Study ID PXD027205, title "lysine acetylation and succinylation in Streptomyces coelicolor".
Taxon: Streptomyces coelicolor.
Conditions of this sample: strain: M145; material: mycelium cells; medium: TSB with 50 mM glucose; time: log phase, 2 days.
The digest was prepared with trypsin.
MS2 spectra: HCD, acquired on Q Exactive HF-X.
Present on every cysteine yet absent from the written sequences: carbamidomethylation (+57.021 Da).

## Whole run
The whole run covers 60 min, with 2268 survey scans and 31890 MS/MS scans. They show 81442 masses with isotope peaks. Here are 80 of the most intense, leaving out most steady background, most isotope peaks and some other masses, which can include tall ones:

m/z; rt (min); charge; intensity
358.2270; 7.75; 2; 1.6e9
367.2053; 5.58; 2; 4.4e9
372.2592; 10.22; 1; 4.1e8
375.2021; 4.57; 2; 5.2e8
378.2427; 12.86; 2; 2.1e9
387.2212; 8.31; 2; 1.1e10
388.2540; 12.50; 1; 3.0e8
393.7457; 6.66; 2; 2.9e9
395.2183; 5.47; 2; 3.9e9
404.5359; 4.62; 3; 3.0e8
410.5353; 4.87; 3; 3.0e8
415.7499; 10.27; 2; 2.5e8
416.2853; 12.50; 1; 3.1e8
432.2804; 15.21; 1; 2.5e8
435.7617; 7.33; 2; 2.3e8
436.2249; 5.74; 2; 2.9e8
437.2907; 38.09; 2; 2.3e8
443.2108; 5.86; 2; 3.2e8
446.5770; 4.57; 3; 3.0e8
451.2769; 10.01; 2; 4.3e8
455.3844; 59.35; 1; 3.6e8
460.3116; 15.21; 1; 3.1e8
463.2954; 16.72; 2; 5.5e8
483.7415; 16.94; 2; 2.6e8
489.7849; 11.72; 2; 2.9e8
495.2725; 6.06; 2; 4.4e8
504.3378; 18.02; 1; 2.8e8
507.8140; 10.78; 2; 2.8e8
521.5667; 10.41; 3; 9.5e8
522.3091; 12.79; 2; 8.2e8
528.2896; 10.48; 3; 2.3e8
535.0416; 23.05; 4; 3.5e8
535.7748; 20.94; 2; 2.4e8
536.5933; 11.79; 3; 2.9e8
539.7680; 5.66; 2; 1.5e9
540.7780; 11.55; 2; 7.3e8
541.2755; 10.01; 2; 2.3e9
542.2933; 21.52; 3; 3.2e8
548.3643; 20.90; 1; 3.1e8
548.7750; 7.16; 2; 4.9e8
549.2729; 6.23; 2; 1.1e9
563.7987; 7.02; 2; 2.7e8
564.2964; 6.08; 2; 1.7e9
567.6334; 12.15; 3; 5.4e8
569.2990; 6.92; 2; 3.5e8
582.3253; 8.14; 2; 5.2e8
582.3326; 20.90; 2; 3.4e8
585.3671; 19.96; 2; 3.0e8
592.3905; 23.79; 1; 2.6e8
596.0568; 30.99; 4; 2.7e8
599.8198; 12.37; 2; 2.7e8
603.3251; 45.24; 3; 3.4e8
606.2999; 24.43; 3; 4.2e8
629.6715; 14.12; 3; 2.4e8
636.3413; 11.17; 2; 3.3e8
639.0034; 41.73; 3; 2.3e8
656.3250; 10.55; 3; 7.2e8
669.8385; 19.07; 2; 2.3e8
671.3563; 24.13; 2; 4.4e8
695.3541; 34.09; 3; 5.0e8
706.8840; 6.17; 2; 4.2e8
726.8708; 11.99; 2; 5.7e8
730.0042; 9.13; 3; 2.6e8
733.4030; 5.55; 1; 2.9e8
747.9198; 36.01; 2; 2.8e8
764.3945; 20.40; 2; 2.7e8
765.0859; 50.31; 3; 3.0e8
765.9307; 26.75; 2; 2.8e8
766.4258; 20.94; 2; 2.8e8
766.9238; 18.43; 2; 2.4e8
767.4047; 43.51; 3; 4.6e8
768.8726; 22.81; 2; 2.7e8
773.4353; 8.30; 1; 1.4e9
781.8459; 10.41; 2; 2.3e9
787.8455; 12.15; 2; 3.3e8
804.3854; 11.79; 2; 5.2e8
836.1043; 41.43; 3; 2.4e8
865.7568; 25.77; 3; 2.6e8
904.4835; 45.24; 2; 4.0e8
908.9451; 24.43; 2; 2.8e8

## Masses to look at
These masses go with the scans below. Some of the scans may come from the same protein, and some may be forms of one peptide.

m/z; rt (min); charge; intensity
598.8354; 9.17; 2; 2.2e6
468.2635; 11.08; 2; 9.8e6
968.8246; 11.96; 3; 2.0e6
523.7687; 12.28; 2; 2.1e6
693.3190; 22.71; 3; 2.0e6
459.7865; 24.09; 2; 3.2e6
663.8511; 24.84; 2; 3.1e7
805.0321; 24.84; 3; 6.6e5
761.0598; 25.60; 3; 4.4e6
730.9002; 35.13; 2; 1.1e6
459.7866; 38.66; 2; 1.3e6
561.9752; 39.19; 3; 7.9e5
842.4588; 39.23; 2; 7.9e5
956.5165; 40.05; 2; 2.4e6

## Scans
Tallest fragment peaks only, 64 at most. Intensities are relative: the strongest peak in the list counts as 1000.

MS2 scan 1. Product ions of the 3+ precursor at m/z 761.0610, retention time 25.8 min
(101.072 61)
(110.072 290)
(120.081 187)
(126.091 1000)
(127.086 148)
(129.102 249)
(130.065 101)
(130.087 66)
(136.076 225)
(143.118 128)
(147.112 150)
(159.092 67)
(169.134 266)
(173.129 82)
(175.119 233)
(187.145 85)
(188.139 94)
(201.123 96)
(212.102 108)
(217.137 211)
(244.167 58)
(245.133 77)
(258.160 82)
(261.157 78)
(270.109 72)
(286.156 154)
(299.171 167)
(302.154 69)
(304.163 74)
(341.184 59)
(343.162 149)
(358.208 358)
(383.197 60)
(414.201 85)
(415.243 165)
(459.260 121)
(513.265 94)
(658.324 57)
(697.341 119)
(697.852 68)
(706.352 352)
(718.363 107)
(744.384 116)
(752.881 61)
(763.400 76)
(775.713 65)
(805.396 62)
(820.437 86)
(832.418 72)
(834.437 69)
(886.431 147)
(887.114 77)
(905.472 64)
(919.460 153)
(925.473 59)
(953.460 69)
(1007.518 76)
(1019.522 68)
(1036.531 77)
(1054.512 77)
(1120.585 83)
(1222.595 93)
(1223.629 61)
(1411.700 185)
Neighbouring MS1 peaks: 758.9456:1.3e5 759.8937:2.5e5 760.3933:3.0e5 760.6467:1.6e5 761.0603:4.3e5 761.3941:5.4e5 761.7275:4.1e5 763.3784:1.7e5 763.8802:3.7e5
Ranking:
1. LMK[+42.0106]QDVIPGHTNAFEVTPNK (prob. 99%)
Protein: Probable cytochrome c oxidase subunit 2 (ctaC, Q9X814)
Fragment assignments: immonium K(ac)-NH3 126.091; y3 358.208; y13++ 706.352; immonium H 110.072; y1-H2O 129.102; a2 217.137; immonium F 120.081; y13 1411.700; b3 415.243; y1 147.112; internal QDV 343.162; immonium K(ac) 143.118; y4 459.260; y13-H2O++ 697.341; internal K[+42.0106]QDV 513.265; internal K[+42.0106]QD 414.201; y10 1120.585; y2 261.157; b2 245.133; b9-NH3 1007.518; y7 834.437; y13-NH3++ 697.852; y9 1019.522; y1-NH3 130.087; y8 905.472; immonium Q 101.072; y3-NH3 341.184; y17-NH3++ 925.473; b5 658.324

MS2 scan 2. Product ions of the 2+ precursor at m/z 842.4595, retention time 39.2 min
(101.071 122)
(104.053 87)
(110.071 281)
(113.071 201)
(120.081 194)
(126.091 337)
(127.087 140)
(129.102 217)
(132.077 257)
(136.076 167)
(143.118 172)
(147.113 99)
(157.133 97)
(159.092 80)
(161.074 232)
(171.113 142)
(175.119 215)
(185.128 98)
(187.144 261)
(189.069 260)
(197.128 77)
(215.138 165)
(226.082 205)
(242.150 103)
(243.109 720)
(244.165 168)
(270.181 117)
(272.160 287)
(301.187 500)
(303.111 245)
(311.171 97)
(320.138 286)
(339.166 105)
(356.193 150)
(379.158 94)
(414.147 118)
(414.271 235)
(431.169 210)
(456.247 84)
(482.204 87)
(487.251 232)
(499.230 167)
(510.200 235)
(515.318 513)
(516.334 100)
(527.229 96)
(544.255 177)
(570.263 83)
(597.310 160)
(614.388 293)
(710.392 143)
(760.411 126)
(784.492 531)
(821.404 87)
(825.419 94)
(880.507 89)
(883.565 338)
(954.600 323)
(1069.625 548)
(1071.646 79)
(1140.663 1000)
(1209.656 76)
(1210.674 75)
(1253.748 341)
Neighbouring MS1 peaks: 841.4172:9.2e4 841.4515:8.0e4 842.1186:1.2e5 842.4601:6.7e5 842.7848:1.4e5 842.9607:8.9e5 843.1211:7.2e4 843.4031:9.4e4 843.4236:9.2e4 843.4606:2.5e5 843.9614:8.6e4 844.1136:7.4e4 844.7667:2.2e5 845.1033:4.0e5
Ranking:
1. GMNQLADAVK[+42.0106]VTLGPK (prob. 99%)
Protein: Chaperonin GroEL 2 (groEL2, Q9KXU5)
Fragment assignments: y11 1140.663; internal NQ 243.109; y10 1069.625; y7 784.492; y5 515.318; y3 301.187; y12 1253.748; y8 883.565; immonium K(ac)-NH3 126.091; y9 954.600; y6 614.388; internal TLG 272.160; internal TL-CO 187.144; b2 189.069; b3 303.111; y4 414.271; a2 161.074; y1-H2O 129.102; b4 431.169; b5 544.255; immonium K(ac) 143.118; y2 244.165; internal TL 215.138; internal NQL 356.193; internal AV 171.113; immonium Q 101.071; b4-NH3 414.147; internal VK[+42.0106] 270.181; internal QL 242.150; y1 147.113; internal LA 185.128; internal LA-CO 157.133; b5-NH3 527.229; immonium M 104.053; internal DAVK[+42.0106] 456.247; internal TL-H2O 197.128

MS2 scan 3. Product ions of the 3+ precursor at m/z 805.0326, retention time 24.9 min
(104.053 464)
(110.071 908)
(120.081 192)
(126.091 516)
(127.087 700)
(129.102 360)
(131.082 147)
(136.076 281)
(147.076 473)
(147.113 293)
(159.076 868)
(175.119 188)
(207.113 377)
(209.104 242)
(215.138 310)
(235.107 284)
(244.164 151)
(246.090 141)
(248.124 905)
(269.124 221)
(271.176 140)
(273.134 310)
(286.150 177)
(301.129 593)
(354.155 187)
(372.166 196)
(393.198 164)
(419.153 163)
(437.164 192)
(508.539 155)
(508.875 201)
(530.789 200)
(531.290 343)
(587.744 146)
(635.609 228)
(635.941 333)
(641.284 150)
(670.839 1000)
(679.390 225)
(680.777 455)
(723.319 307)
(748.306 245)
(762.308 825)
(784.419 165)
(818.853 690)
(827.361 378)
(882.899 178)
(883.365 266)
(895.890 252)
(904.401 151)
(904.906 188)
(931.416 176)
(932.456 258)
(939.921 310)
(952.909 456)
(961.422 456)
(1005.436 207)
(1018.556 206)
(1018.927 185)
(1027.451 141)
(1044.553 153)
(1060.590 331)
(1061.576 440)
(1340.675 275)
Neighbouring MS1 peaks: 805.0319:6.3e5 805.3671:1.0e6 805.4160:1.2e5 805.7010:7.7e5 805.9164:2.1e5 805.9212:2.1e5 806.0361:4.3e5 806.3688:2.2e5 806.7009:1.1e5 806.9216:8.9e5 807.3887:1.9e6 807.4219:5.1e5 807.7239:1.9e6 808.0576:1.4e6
Ranking: not identified

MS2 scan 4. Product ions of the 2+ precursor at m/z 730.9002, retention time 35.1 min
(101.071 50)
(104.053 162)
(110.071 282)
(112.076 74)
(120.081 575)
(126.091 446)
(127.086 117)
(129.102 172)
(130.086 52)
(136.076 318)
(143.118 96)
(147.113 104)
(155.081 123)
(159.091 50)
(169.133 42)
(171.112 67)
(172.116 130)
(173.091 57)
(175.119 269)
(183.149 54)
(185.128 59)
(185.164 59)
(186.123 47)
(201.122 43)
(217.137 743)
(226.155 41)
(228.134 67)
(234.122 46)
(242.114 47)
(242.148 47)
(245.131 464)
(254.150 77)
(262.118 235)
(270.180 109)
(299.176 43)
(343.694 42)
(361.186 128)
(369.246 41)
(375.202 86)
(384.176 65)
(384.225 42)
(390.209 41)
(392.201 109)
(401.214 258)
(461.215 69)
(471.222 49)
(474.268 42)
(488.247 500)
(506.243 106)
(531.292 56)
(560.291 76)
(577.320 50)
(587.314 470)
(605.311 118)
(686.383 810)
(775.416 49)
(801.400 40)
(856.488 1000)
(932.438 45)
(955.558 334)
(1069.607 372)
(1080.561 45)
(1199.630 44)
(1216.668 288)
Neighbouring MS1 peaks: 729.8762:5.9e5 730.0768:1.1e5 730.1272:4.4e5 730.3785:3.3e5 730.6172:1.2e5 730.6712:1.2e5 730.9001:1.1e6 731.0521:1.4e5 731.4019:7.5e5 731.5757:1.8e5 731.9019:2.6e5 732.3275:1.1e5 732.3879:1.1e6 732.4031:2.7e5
Ranking:
1. MLFNVK[+42.0106]VVSPER (prob. 99%)
Protein: Probable cytochrome c oxidase subunit 2 (ctaC, Q9X814)
Fragment assignments: y7 856.488; y6 686.383; a2 217.137; immonium F 120.081; y4 488.247; y5 587.314; b2 245.131; immonium K(ac)-NH3 126.091; y9 1069.607; y8 955.558; y10 1216.668; y1 175.119; y3 401.214; internal FN 262.118; immonium M 104.053; internal FNV 361.186; b5 605.311; b3 392.201; internal VK[+42.0106] 270.180; b4 506.243; immonium K(ac) 143.118; internal LFN 375.202; internal FNVK[+42.0106] 531.292; a5 577.320; b6 775.416; y4-NH3 471.222; internal FN-CO 234.122; y10-NH3 1199.630; internal NVK[+42.0106] 384.225; internal LFNV 474.268; y6++ 343.694; internal VK[+42.0106]V 369.246

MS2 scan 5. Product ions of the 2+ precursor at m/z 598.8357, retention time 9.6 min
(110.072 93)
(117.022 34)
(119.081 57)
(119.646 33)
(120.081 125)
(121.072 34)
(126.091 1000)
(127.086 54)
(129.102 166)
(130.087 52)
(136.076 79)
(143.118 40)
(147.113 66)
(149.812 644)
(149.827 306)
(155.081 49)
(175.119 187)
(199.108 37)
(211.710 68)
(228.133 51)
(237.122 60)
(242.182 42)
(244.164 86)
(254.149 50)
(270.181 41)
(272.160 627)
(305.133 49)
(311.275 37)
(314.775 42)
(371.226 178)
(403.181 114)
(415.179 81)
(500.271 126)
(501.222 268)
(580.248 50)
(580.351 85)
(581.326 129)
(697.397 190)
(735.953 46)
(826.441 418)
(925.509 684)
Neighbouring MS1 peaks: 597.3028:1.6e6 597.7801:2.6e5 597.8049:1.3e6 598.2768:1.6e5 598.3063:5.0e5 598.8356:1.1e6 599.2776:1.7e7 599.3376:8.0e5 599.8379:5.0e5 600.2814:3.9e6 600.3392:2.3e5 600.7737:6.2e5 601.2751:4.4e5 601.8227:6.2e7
Ranking:
1. TK[+42.0106]VEVPPQTR (prob. 75%)
Protein: Probable cytochrome c oxidase subunit 2 (ctaC, Q9X814), if the peptide is right
Fragment assignments: immonium K(ac)-NH3 126.091; y8 925.509; b2 272.160; y7 826.441; y6 697.397; y1 175.119; b3 371.226; b5-H2O 581.326; b4 500.271; a2 244.164; b2-H2O 254.149; internal K[+42.0106]V 270.181; immonium K(ac) 143.118

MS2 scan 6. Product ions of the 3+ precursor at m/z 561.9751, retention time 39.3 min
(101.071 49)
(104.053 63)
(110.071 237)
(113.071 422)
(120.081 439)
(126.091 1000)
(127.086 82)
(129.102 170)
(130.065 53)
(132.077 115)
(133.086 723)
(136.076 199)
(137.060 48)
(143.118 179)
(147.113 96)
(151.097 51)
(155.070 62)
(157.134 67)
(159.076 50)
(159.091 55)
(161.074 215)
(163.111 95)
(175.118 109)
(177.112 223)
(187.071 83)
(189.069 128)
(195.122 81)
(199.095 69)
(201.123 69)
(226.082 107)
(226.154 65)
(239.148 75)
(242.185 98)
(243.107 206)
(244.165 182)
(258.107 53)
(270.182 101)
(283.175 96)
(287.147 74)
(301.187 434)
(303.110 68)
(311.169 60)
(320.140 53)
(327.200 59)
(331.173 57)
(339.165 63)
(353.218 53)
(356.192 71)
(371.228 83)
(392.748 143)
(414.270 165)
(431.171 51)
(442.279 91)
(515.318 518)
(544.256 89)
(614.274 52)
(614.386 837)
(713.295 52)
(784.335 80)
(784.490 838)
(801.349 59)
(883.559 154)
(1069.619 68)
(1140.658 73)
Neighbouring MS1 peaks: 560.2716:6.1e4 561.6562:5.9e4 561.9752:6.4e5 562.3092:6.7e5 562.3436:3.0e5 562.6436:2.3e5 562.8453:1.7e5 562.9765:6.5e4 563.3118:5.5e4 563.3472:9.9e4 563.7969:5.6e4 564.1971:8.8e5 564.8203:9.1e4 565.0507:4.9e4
The same neutral mass as scan 2, in a different charge state and at about the same time. Recurring here: scan 2's y3, y4, y5, y6, y7, y8, y10 and y11.
Ranking:
1. GMNQLADAVK[+42.0106]VTLGPK (prob. 99%)
Protein: Chaperonin GroEL 2 (groEL2, Q9KXU5)
Fragment assignments: immonium K(ac)-NH3 126.091; y7 784.490; y6 614.386; y5 515.318; y3 301.187; a2 161.074; internal NQ 243.107; y2 244.165; immonium K(ac) 143.118; y1-H2O 129.102; y4 414.270; y8 883.559; y7++ 392.748; b2 189.069; internal VK[+42.0106] 270.182; internal VK[+42.0106]-CO 242.185; y1 147.113; y3-H2O 283.175; y8++ 442.279; b5 544.256; internal K[+42.0106]VT 371.228; internal AD 187.071; b8-NH3 784.335; y11 1140.658; internal NQL 356.192; internal VT 201.123; y10 1069.619; b3 303.110; y2-H2O 226.154; immonium M 104.053; b8 801.349; internal ADA 258.107; internal K[+42.0106]VT-H2O 353.218; b7-NH3 713.295; b4 431.171; y3++ 151.097; internal AD-CO 159.076; immonium Q 101.071

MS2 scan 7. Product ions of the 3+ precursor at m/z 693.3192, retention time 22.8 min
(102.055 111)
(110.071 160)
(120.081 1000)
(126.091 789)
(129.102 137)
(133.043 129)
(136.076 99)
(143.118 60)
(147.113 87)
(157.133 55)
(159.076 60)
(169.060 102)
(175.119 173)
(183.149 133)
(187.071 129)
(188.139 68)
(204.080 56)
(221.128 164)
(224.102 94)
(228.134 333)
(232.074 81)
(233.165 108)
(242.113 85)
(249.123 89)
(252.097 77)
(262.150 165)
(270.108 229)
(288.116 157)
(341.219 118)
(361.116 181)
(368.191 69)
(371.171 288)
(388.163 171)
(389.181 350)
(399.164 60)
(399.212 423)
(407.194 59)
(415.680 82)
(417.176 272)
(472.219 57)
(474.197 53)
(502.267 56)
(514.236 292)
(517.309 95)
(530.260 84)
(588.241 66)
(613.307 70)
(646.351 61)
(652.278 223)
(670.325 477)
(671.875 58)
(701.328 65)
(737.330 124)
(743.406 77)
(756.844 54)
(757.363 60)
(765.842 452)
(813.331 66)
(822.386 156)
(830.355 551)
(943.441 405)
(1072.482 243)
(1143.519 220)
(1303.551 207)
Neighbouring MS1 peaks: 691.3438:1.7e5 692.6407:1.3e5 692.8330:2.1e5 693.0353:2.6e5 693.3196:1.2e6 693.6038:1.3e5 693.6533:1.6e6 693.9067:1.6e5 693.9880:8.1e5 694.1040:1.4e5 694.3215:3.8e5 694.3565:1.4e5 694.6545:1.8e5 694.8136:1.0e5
Ranking:
1. EGTFLGK[+42.0106]CAELCGVDHSR (prob. 99%)
Protein: Probable cytochrome c oxidase subunit 2 (ctaC, Q9X814)
Fragment assignments: immonium F 120.081; immonium K(ac)-NH3 126.091; y7 830.355; y6 670.325; y13++ 765.842; y3 399.212; y8 943.441; internal GK[+42.0106] 228.134; y4 514.236; b4-H2O 417.176; y9 1072.482; b3-H2O 270.108; y11++ 652.278; y10 1143.519; y11 1303.551; internal CAE 361.116; y1 175.119; internal GK[+42.0106]C 388.163; y2 262.150; internal TF-CO 221.128; immonium H 110.071; b3 288.116; y14++ 822.386; immonium C(cam) 133.043; b2 187.071; y12++ 737.330; internal LGK[+42.0106] 341.219; a1 102.055; b2-H2O 169.060; internal TF 249.123; b5-H2O 530.260; y7++ 415.680; internal CA 232.074; y5 613.307; y7-NH3 813.331; a2 159.076; immonium K(ac) 143.118; y8++ 472.219; internal CA-CO 204.080; y13-H2O++ 756.844; internal CAEL 474.197

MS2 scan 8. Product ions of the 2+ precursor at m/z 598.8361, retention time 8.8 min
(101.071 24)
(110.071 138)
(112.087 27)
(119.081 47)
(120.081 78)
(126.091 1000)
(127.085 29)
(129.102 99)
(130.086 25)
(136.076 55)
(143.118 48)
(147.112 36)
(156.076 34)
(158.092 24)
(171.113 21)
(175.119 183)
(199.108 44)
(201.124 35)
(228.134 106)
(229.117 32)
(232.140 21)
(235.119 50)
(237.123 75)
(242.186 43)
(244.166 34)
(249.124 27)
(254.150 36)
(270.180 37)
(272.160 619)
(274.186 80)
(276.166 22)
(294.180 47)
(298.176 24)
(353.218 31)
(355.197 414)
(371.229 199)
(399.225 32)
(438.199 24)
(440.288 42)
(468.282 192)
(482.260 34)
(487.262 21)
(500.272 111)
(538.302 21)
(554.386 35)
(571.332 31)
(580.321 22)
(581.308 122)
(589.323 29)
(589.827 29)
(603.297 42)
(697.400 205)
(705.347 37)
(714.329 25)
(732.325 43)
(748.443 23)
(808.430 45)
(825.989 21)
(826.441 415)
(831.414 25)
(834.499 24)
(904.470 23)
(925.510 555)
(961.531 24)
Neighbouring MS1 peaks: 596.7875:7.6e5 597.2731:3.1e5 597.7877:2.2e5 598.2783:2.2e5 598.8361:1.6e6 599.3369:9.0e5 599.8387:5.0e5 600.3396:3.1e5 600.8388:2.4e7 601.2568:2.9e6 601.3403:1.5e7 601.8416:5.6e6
Ranking:
1. TK[+42.0106]VEVPPQTR (prob. 85%)
Protein: Probable cytochrome c oxidase subunit 2 (ctaC, Q9X814)
Fragment assignments: immonium K(ac)-NH3 126.091; b2 272.160; y8 925.510; y7 826.441; y6 697.400; b3 371.229; y1 175.119; y5-NH3 581.308; b4 500.272; immonium K(ac) 143.118; internal VPP 294.180; y7-H2O 808.430; internal K[+42.0106]V-CO 242.186; internal K[+42.0106]V 270.180; b2-H2O 254.150; internal VE-CO 201.124; a2 244.166; b4-H2O 482.260; internal VE 229.117; internal K[+42.0106]VE 399.225; b3-H2O 353.218; precursor-H2O++ 589.827; immonium R-NH3 112.087; immonium Q 101.071; y1-NH3 158.092; b8-NH3 904.470; y5-H2O 580.321; y2 276.166

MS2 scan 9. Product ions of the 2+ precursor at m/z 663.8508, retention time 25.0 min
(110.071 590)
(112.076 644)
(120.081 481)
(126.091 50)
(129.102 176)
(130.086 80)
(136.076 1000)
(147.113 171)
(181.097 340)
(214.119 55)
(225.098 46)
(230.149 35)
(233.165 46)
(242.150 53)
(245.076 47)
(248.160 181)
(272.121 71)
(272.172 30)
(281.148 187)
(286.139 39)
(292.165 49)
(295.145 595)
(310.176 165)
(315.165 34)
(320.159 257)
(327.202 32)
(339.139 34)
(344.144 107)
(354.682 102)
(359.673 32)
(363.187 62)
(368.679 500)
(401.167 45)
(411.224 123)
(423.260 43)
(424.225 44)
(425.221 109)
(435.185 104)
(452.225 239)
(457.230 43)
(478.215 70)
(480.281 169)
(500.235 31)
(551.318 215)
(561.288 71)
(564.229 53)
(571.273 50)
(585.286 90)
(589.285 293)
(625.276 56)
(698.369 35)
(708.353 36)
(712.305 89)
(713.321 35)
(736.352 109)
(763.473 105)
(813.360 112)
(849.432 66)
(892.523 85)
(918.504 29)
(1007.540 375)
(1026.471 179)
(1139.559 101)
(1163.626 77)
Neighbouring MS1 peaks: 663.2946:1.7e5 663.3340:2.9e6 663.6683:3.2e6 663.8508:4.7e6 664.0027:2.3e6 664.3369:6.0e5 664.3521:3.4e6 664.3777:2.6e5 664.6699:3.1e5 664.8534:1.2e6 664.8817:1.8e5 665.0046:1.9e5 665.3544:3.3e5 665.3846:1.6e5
Ranking: no confident match

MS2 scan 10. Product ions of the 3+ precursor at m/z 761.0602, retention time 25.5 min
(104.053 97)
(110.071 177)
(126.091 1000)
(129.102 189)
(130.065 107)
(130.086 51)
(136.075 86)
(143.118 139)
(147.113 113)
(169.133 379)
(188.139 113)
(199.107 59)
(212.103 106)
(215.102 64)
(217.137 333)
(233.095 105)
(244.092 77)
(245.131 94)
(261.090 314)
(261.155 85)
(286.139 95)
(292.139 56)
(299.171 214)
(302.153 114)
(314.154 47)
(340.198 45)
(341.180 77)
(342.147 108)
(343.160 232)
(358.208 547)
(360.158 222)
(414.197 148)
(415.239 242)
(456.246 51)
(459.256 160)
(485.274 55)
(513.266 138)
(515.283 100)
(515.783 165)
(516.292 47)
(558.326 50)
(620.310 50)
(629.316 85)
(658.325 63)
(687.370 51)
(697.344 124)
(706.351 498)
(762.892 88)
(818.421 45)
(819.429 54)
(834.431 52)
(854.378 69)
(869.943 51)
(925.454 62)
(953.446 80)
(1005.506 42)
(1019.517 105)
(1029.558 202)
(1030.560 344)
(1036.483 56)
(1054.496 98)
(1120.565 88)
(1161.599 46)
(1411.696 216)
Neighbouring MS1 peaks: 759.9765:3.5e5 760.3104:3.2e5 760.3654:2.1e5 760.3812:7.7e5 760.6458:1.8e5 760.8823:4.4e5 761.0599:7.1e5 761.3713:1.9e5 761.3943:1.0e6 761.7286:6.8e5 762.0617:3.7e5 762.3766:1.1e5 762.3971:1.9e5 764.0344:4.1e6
The same precursor as scan 1 and at about the same time. Recurring here: that scan's y2, y3, y4, y7, y9, y10, y13 and y13++.
Ranking:
1. LMK[+42.0106]QDVIPGHTNAFEVTPNK (prob. 99%)
Protein: Probable cytochrome c oxidase subunit 2 (ctaC, Q9X814)
Fragment assignments: immonium K(ac)-NH3 126.091; y3 358.208; y13++ 706.351; a2 217.137; b3 415.239; internal QDV 343.160; y13 1411.696; y1-H2O 129.102; immonium H 110.071; y4 459.256; internal K[+42.0106]QD 414.197; immonium K(ac) 143.118; internal K[+42.0106]QDV 513.266; y13-H2O++ 697.344; y1 147.113; y9 1019.517; immonium M 104.053; b2 245.131; y10 1120.565; y14++ 762.892; y2 261.155; y11++ 629.316; y3-NH3 341.180; b5 658.325; y17-NH3++ 925.454; internal PGH 292.139; y7 834.431; internal QDVI 456.246; y16++ 869.943; y6 687.370; y1-NH3 130.086; y11-H2O++ 620.310; y5 558.326; b10 1161.599; y3-H2O 340.198

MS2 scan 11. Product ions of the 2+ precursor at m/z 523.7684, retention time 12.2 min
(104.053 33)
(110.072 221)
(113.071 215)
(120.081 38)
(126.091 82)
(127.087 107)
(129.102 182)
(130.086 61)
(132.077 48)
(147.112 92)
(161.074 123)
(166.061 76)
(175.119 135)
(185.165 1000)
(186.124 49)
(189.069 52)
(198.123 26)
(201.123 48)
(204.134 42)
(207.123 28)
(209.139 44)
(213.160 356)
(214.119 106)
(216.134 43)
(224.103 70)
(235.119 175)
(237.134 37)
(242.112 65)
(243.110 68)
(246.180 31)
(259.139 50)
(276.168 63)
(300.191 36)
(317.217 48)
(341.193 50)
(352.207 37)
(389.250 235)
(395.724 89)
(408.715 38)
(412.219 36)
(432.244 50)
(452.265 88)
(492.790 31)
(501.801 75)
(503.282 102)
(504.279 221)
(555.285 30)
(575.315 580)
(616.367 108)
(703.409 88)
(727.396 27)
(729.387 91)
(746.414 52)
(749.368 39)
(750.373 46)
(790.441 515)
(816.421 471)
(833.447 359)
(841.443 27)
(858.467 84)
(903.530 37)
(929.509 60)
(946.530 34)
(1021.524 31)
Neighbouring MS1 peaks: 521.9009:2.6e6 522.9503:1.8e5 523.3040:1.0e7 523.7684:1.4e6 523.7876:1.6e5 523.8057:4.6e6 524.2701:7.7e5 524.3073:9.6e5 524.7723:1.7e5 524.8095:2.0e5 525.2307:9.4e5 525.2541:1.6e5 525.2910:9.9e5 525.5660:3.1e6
Relative to scan 6, this peptide measures about 637.38 Da lighter. The peaks in common include scan 6's b2 and y1. Shifted by that mass: scan 6's y8 to 246.180 (y2 here), y10 to 432.244 (y4 here), y11 to 503.282 (y5 here).
Ranking:
1. GMNQLADAVK (prob. 90%)
Protein: Chaperonin GroEL 2 (groEL2, Q9KXU5)
Fragment assignments: y1-H2O 129.102; a2 161.074; y6 616.367; y5 503.282; y1 147.112; y8 858.467; y1-NH3 130.086; b2 189.069; y4 432.244; y3 317.217; y3-NH3 300.191; immonium M 104.053; y2 246.180; y8-NH3 841.443; y7-NH3 727.396

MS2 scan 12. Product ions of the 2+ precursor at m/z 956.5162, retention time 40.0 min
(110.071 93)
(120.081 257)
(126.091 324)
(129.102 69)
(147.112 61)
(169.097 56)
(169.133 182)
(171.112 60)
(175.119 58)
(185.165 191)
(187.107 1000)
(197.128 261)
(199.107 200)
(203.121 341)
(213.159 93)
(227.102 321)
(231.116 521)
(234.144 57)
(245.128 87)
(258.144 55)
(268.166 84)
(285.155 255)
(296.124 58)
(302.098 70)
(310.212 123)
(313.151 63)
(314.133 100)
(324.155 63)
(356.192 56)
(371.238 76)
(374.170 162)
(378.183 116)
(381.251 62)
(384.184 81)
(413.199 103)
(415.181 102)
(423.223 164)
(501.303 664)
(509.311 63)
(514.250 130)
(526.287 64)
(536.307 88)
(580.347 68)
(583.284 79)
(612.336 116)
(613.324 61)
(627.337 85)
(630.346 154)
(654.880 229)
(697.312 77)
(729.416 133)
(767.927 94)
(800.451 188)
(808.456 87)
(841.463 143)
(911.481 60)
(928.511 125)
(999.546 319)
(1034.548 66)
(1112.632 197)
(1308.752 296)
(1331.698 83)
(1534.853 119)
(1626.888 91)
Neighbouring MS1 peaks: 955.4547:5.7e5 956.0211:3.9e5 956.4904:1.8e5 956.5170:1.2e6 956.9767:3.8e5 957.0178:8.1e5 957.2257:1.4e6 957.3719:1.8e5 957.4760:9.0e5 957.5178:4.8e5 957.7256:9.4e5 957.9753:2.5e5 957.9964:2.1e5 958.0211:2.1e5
Ranking: unidentified

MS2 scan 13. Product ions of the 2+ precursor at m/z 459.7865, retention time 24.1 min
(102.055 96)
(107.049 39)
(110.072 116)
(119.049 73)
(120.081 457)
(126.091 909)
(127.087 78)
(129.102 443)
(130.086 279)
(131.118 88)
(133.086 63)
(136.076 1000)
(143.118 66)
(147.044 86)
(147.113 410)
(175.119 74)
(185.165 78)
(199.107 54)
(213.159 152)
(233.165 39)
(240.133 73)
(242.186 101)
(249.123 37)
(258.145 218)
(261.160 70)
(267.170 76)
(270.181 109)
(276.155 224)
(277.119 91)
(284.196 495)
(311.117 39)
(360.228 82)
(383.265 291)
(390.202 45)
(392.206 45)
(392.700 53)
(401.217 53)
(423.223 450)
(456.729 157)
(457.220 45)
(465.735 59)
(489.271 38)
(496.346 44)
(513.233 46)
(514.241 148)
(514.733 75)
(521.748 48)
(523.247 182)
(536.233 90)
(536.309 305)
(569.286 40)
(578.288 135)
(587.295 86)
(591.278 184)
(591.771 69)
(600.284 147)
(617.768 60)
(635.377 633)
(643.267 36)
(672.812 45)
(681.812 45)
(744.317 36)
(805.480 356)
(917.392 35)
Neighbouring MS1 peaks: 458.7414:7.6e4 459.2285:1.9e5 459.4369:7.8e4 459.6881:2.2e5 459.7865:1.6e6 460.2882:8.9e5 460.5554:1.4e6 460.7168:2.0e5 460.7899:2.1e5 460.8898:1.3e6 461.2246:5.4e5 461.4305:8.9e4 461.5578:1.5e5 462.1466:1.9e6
Ranking:
1. LK[+42.0106]VLFEK (prob. 99%)
Protein: biflaviolin synthase (SCO7417, Q9L142)
Fragment assignments: immonium K(ac)-NH3 126.091; y5 635.377; b2 284.196; immonium F 120.081; y3 423.223; y1-H2O 129.102; y1 147.113; y6 805.480; y4 536.309; b3 383.265; y1-NH3 130.086; y2 276.155; y2-H2O 258.145; internal VL 213.159; internal K[+42.0106]V 270.181; internal K[+42.0106]V-CO 242.186; immonium E 102.055; internal FE 277.119; internal VLF 360.228; internal VL-CO 185.165; b2-NH3 267.170; internal LF 261.160; immonium K(ac) 143.118; internal LFE 390.202; b4 496.346; internal LF-CO 233.165; internal VLFE 489.271; internal FE-CO 249.123

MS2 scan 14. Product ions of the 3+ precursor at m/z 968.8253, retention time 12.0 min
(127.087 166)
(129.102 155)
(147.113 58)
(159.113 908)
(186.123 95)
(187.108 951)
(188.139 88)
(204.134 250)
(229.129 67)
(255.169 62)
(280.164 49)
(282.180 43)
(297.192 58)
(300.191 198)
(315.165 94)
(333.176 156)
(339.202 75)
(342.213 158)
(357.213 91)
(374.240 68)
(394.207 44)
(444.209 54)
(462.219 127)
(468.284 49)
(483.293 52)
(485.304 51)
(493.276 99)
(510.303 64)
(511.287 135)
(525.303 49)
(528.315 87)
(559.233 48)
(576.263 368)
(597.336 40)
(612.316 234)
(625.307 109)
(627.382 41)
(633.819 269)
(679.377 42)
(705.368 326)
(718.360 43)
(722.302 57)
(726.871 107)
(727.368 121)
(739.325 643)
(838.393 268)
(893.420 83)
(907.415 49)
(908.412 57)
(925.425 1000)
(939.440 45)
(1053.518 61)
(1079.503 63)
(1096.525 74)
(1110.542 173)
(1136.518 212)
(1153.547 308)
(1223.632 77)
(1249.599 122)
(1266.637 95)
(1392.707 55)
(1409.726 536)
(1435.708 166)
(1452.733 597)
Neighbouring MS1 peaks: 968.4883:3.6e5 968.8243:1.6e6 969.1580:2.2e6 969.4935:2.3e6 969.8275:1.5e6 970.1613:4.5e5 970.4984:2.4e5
Ranking:
1. KWGAPTITNDGVSIAKEIELEDPYEK picked at isotope +1 (prob. 35%)
2. MPERGPSTQTPQTSQSSHIVRTPPAGR picked at isotope +1 (prob. 10%)
3. KWGAPTITN[+0.9840]DGVSIAKEIELEDPYEK (prob. 5%)
Protein: Chaperonin GroEL 2 (groEL2, Q9KXU5), if the peptide is right
Fragment assignments for the leading candidate: b12-NH3++ 612.316; y1-H2O 129.102; y23++ 1266.637; y7 893.420; y1 147.113; y11 1392.707

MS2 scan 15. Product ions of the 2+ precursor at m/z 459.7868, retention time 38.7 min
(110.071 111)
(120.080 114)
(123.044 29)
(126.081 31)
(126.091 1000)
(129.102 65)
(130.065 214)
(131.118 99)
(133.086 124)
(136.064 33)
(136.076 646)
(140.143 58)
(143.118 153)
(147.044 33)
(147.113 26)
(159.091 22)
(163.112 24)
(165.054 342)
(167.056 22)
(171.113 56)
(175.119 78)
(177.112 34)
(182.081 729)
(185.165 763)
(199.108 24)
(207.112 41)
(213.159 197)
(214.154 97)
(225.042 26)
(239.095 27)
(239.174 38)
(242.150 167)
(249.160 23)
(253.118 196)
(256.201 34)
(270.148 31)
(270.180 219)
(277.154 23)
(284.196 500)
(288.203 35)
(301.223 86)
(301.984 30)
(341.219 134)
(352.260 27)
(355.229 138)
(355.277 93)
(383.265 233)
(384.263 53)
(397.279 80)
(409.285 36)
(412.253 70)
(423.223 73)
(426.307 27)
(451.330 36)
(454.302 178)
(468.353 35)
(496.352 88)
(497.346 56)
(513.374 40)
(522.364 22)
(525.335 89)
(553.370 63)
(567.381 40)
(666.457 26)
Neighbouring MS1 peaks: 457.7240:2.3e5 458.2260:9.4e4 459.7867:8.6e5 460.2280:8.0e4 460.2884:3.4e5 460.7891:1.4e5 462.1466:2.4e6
Same precursor as scan 13, but 15 min later. Recurring here: scan 13's b2, b3, b4, y1 and y3.
Ranking:
1. LK[+42.0106]VLFEK (prob. 80%)
Protein: biflaviolin synthase (SCO7417, Q9L142), if the peptide is right
Fragment assignments: immonium K(ac)-NH3 126.091; b2 284.196; b3 383.265; immonium K(ac) 143.118; immonium F 120.080; b4 496.352; y3 423.223; y1-H2O 129.102; a4 468.353; a2 256.201; y1 147.113

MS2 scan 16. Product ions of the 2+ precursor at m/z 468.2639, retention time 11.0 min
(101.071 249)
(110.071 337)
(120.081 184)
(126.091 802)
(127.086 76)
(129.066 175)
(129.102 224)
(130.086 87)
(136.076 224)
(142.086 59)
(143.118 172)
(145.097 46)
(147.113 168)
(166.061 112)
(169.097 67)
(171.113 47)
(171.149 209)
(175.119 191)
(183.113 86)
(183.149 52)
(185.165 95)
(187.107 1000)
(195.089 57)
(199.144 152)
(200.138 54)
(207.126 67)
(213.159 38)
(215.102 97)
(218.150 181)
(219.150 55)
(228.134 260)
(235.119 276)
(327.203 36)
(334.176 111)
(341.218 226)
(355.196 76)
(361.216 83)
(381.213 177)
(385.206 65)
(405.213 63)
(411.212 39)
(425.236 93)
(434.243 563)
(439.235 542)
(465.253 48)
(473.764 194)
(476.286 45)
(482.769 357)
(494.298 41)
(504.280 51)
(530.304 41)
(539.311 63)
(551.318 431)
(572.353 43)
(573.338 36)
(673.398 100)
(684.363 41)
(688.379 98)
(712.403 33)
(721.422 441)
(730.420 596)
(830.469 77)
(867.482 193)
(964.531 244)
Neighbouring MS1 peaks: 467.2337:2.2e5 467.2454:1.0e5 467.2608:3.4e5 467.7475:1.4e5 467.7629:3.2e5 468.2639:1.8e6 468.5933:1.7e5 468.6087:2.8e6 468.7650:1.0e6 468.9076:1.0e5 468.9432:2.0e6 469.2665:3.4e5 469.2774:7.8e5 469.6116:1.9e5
Ranking:
1. DVK[+42.0106]GLYAK (prob. 99%)
Protein: Adenylyl-sulfate kinase (cysC, Q9ADG4)
Fragment assignments: a2 187.107; immonium K(ac)-NH3 126.091; y6 721.422; y5 551.318; internal K[+42.0106]GL 341.218; y1-H2O 129.102; immonium Y 136.076; y2 218.150; y3 381.213; immonium K(ac) 143.118; y1 147.113; internal GLY 334.176; b2 215.102; y1-NH3 130.086; y6++ 361.216; b3 385.206; internal GLYA 405.213; y2-H2O 200.138; internal K[+42.0106]GLY 504.280; y4-H2O 476.286; y4 494.298; internal VK[+42.0106]G 327.203

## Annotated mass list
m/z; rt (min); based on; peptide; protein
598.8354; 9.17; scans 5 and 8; TK[+42.0106]VEVPPQTR; ctaC
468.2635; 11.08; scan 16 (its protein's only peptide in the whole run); DVK[+42.0106]GLYAK; cysC (rests on one peptide)
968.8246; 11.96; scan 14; KWGAPTITNDGVSIAKEIELEDPYEK picked at isotope +1 (only a guess); groEL2, if the peptide is right
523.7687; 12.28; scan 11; GMNQLADAVK; groEL2
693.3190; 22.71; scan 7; EGTFLGK[+42.0106]CAELCGVDHSR; ctaC
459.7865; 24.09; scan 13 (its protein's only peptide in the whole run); LK[+42.0106]VLFEK; biflaviolin synthase (Q9L142) (rests on one peptide)
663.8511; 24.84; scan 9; unlabelled; -
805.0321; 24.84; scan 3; unlabelled; -
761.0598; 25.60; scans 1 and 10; LMK[+42.0106]QDVIPGHTNAFEVTPNK; ctaC
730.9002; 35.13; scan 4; MLFNVK[+42.0106]VVSPER; ctaC
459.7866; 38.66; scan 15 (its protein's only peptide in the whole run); LK[+42.0106]VLFEK (uncertain); biflaviolin synthase (Q9L142), if the peptide is right (rests on one peptide)
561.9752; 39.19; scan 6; GMNQLADAVK[+42.0106]VTLGPK; groEL2
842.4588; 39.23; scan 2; GMNQLADAVK[+42.0106]VTLGPK; groEL2
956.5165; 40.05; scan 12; unlabelled; -

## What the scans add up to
- Scans 1, 4, 7, 8 and 10: 4 peptides of Probable cytochrome c oxidase subunit 2 (ctaC, Q9X814). These scans cover residues 89-98 and 235-284 of its 319 residues. Scan 5 may belong here too.
- Scans 2, 6 and 11: 2 peptides of Chaperonin GroEL 2 (groEL2, Q9KXU5). These scans cover residues 18-33 of its 541 residues. Scan 14 may belong here too.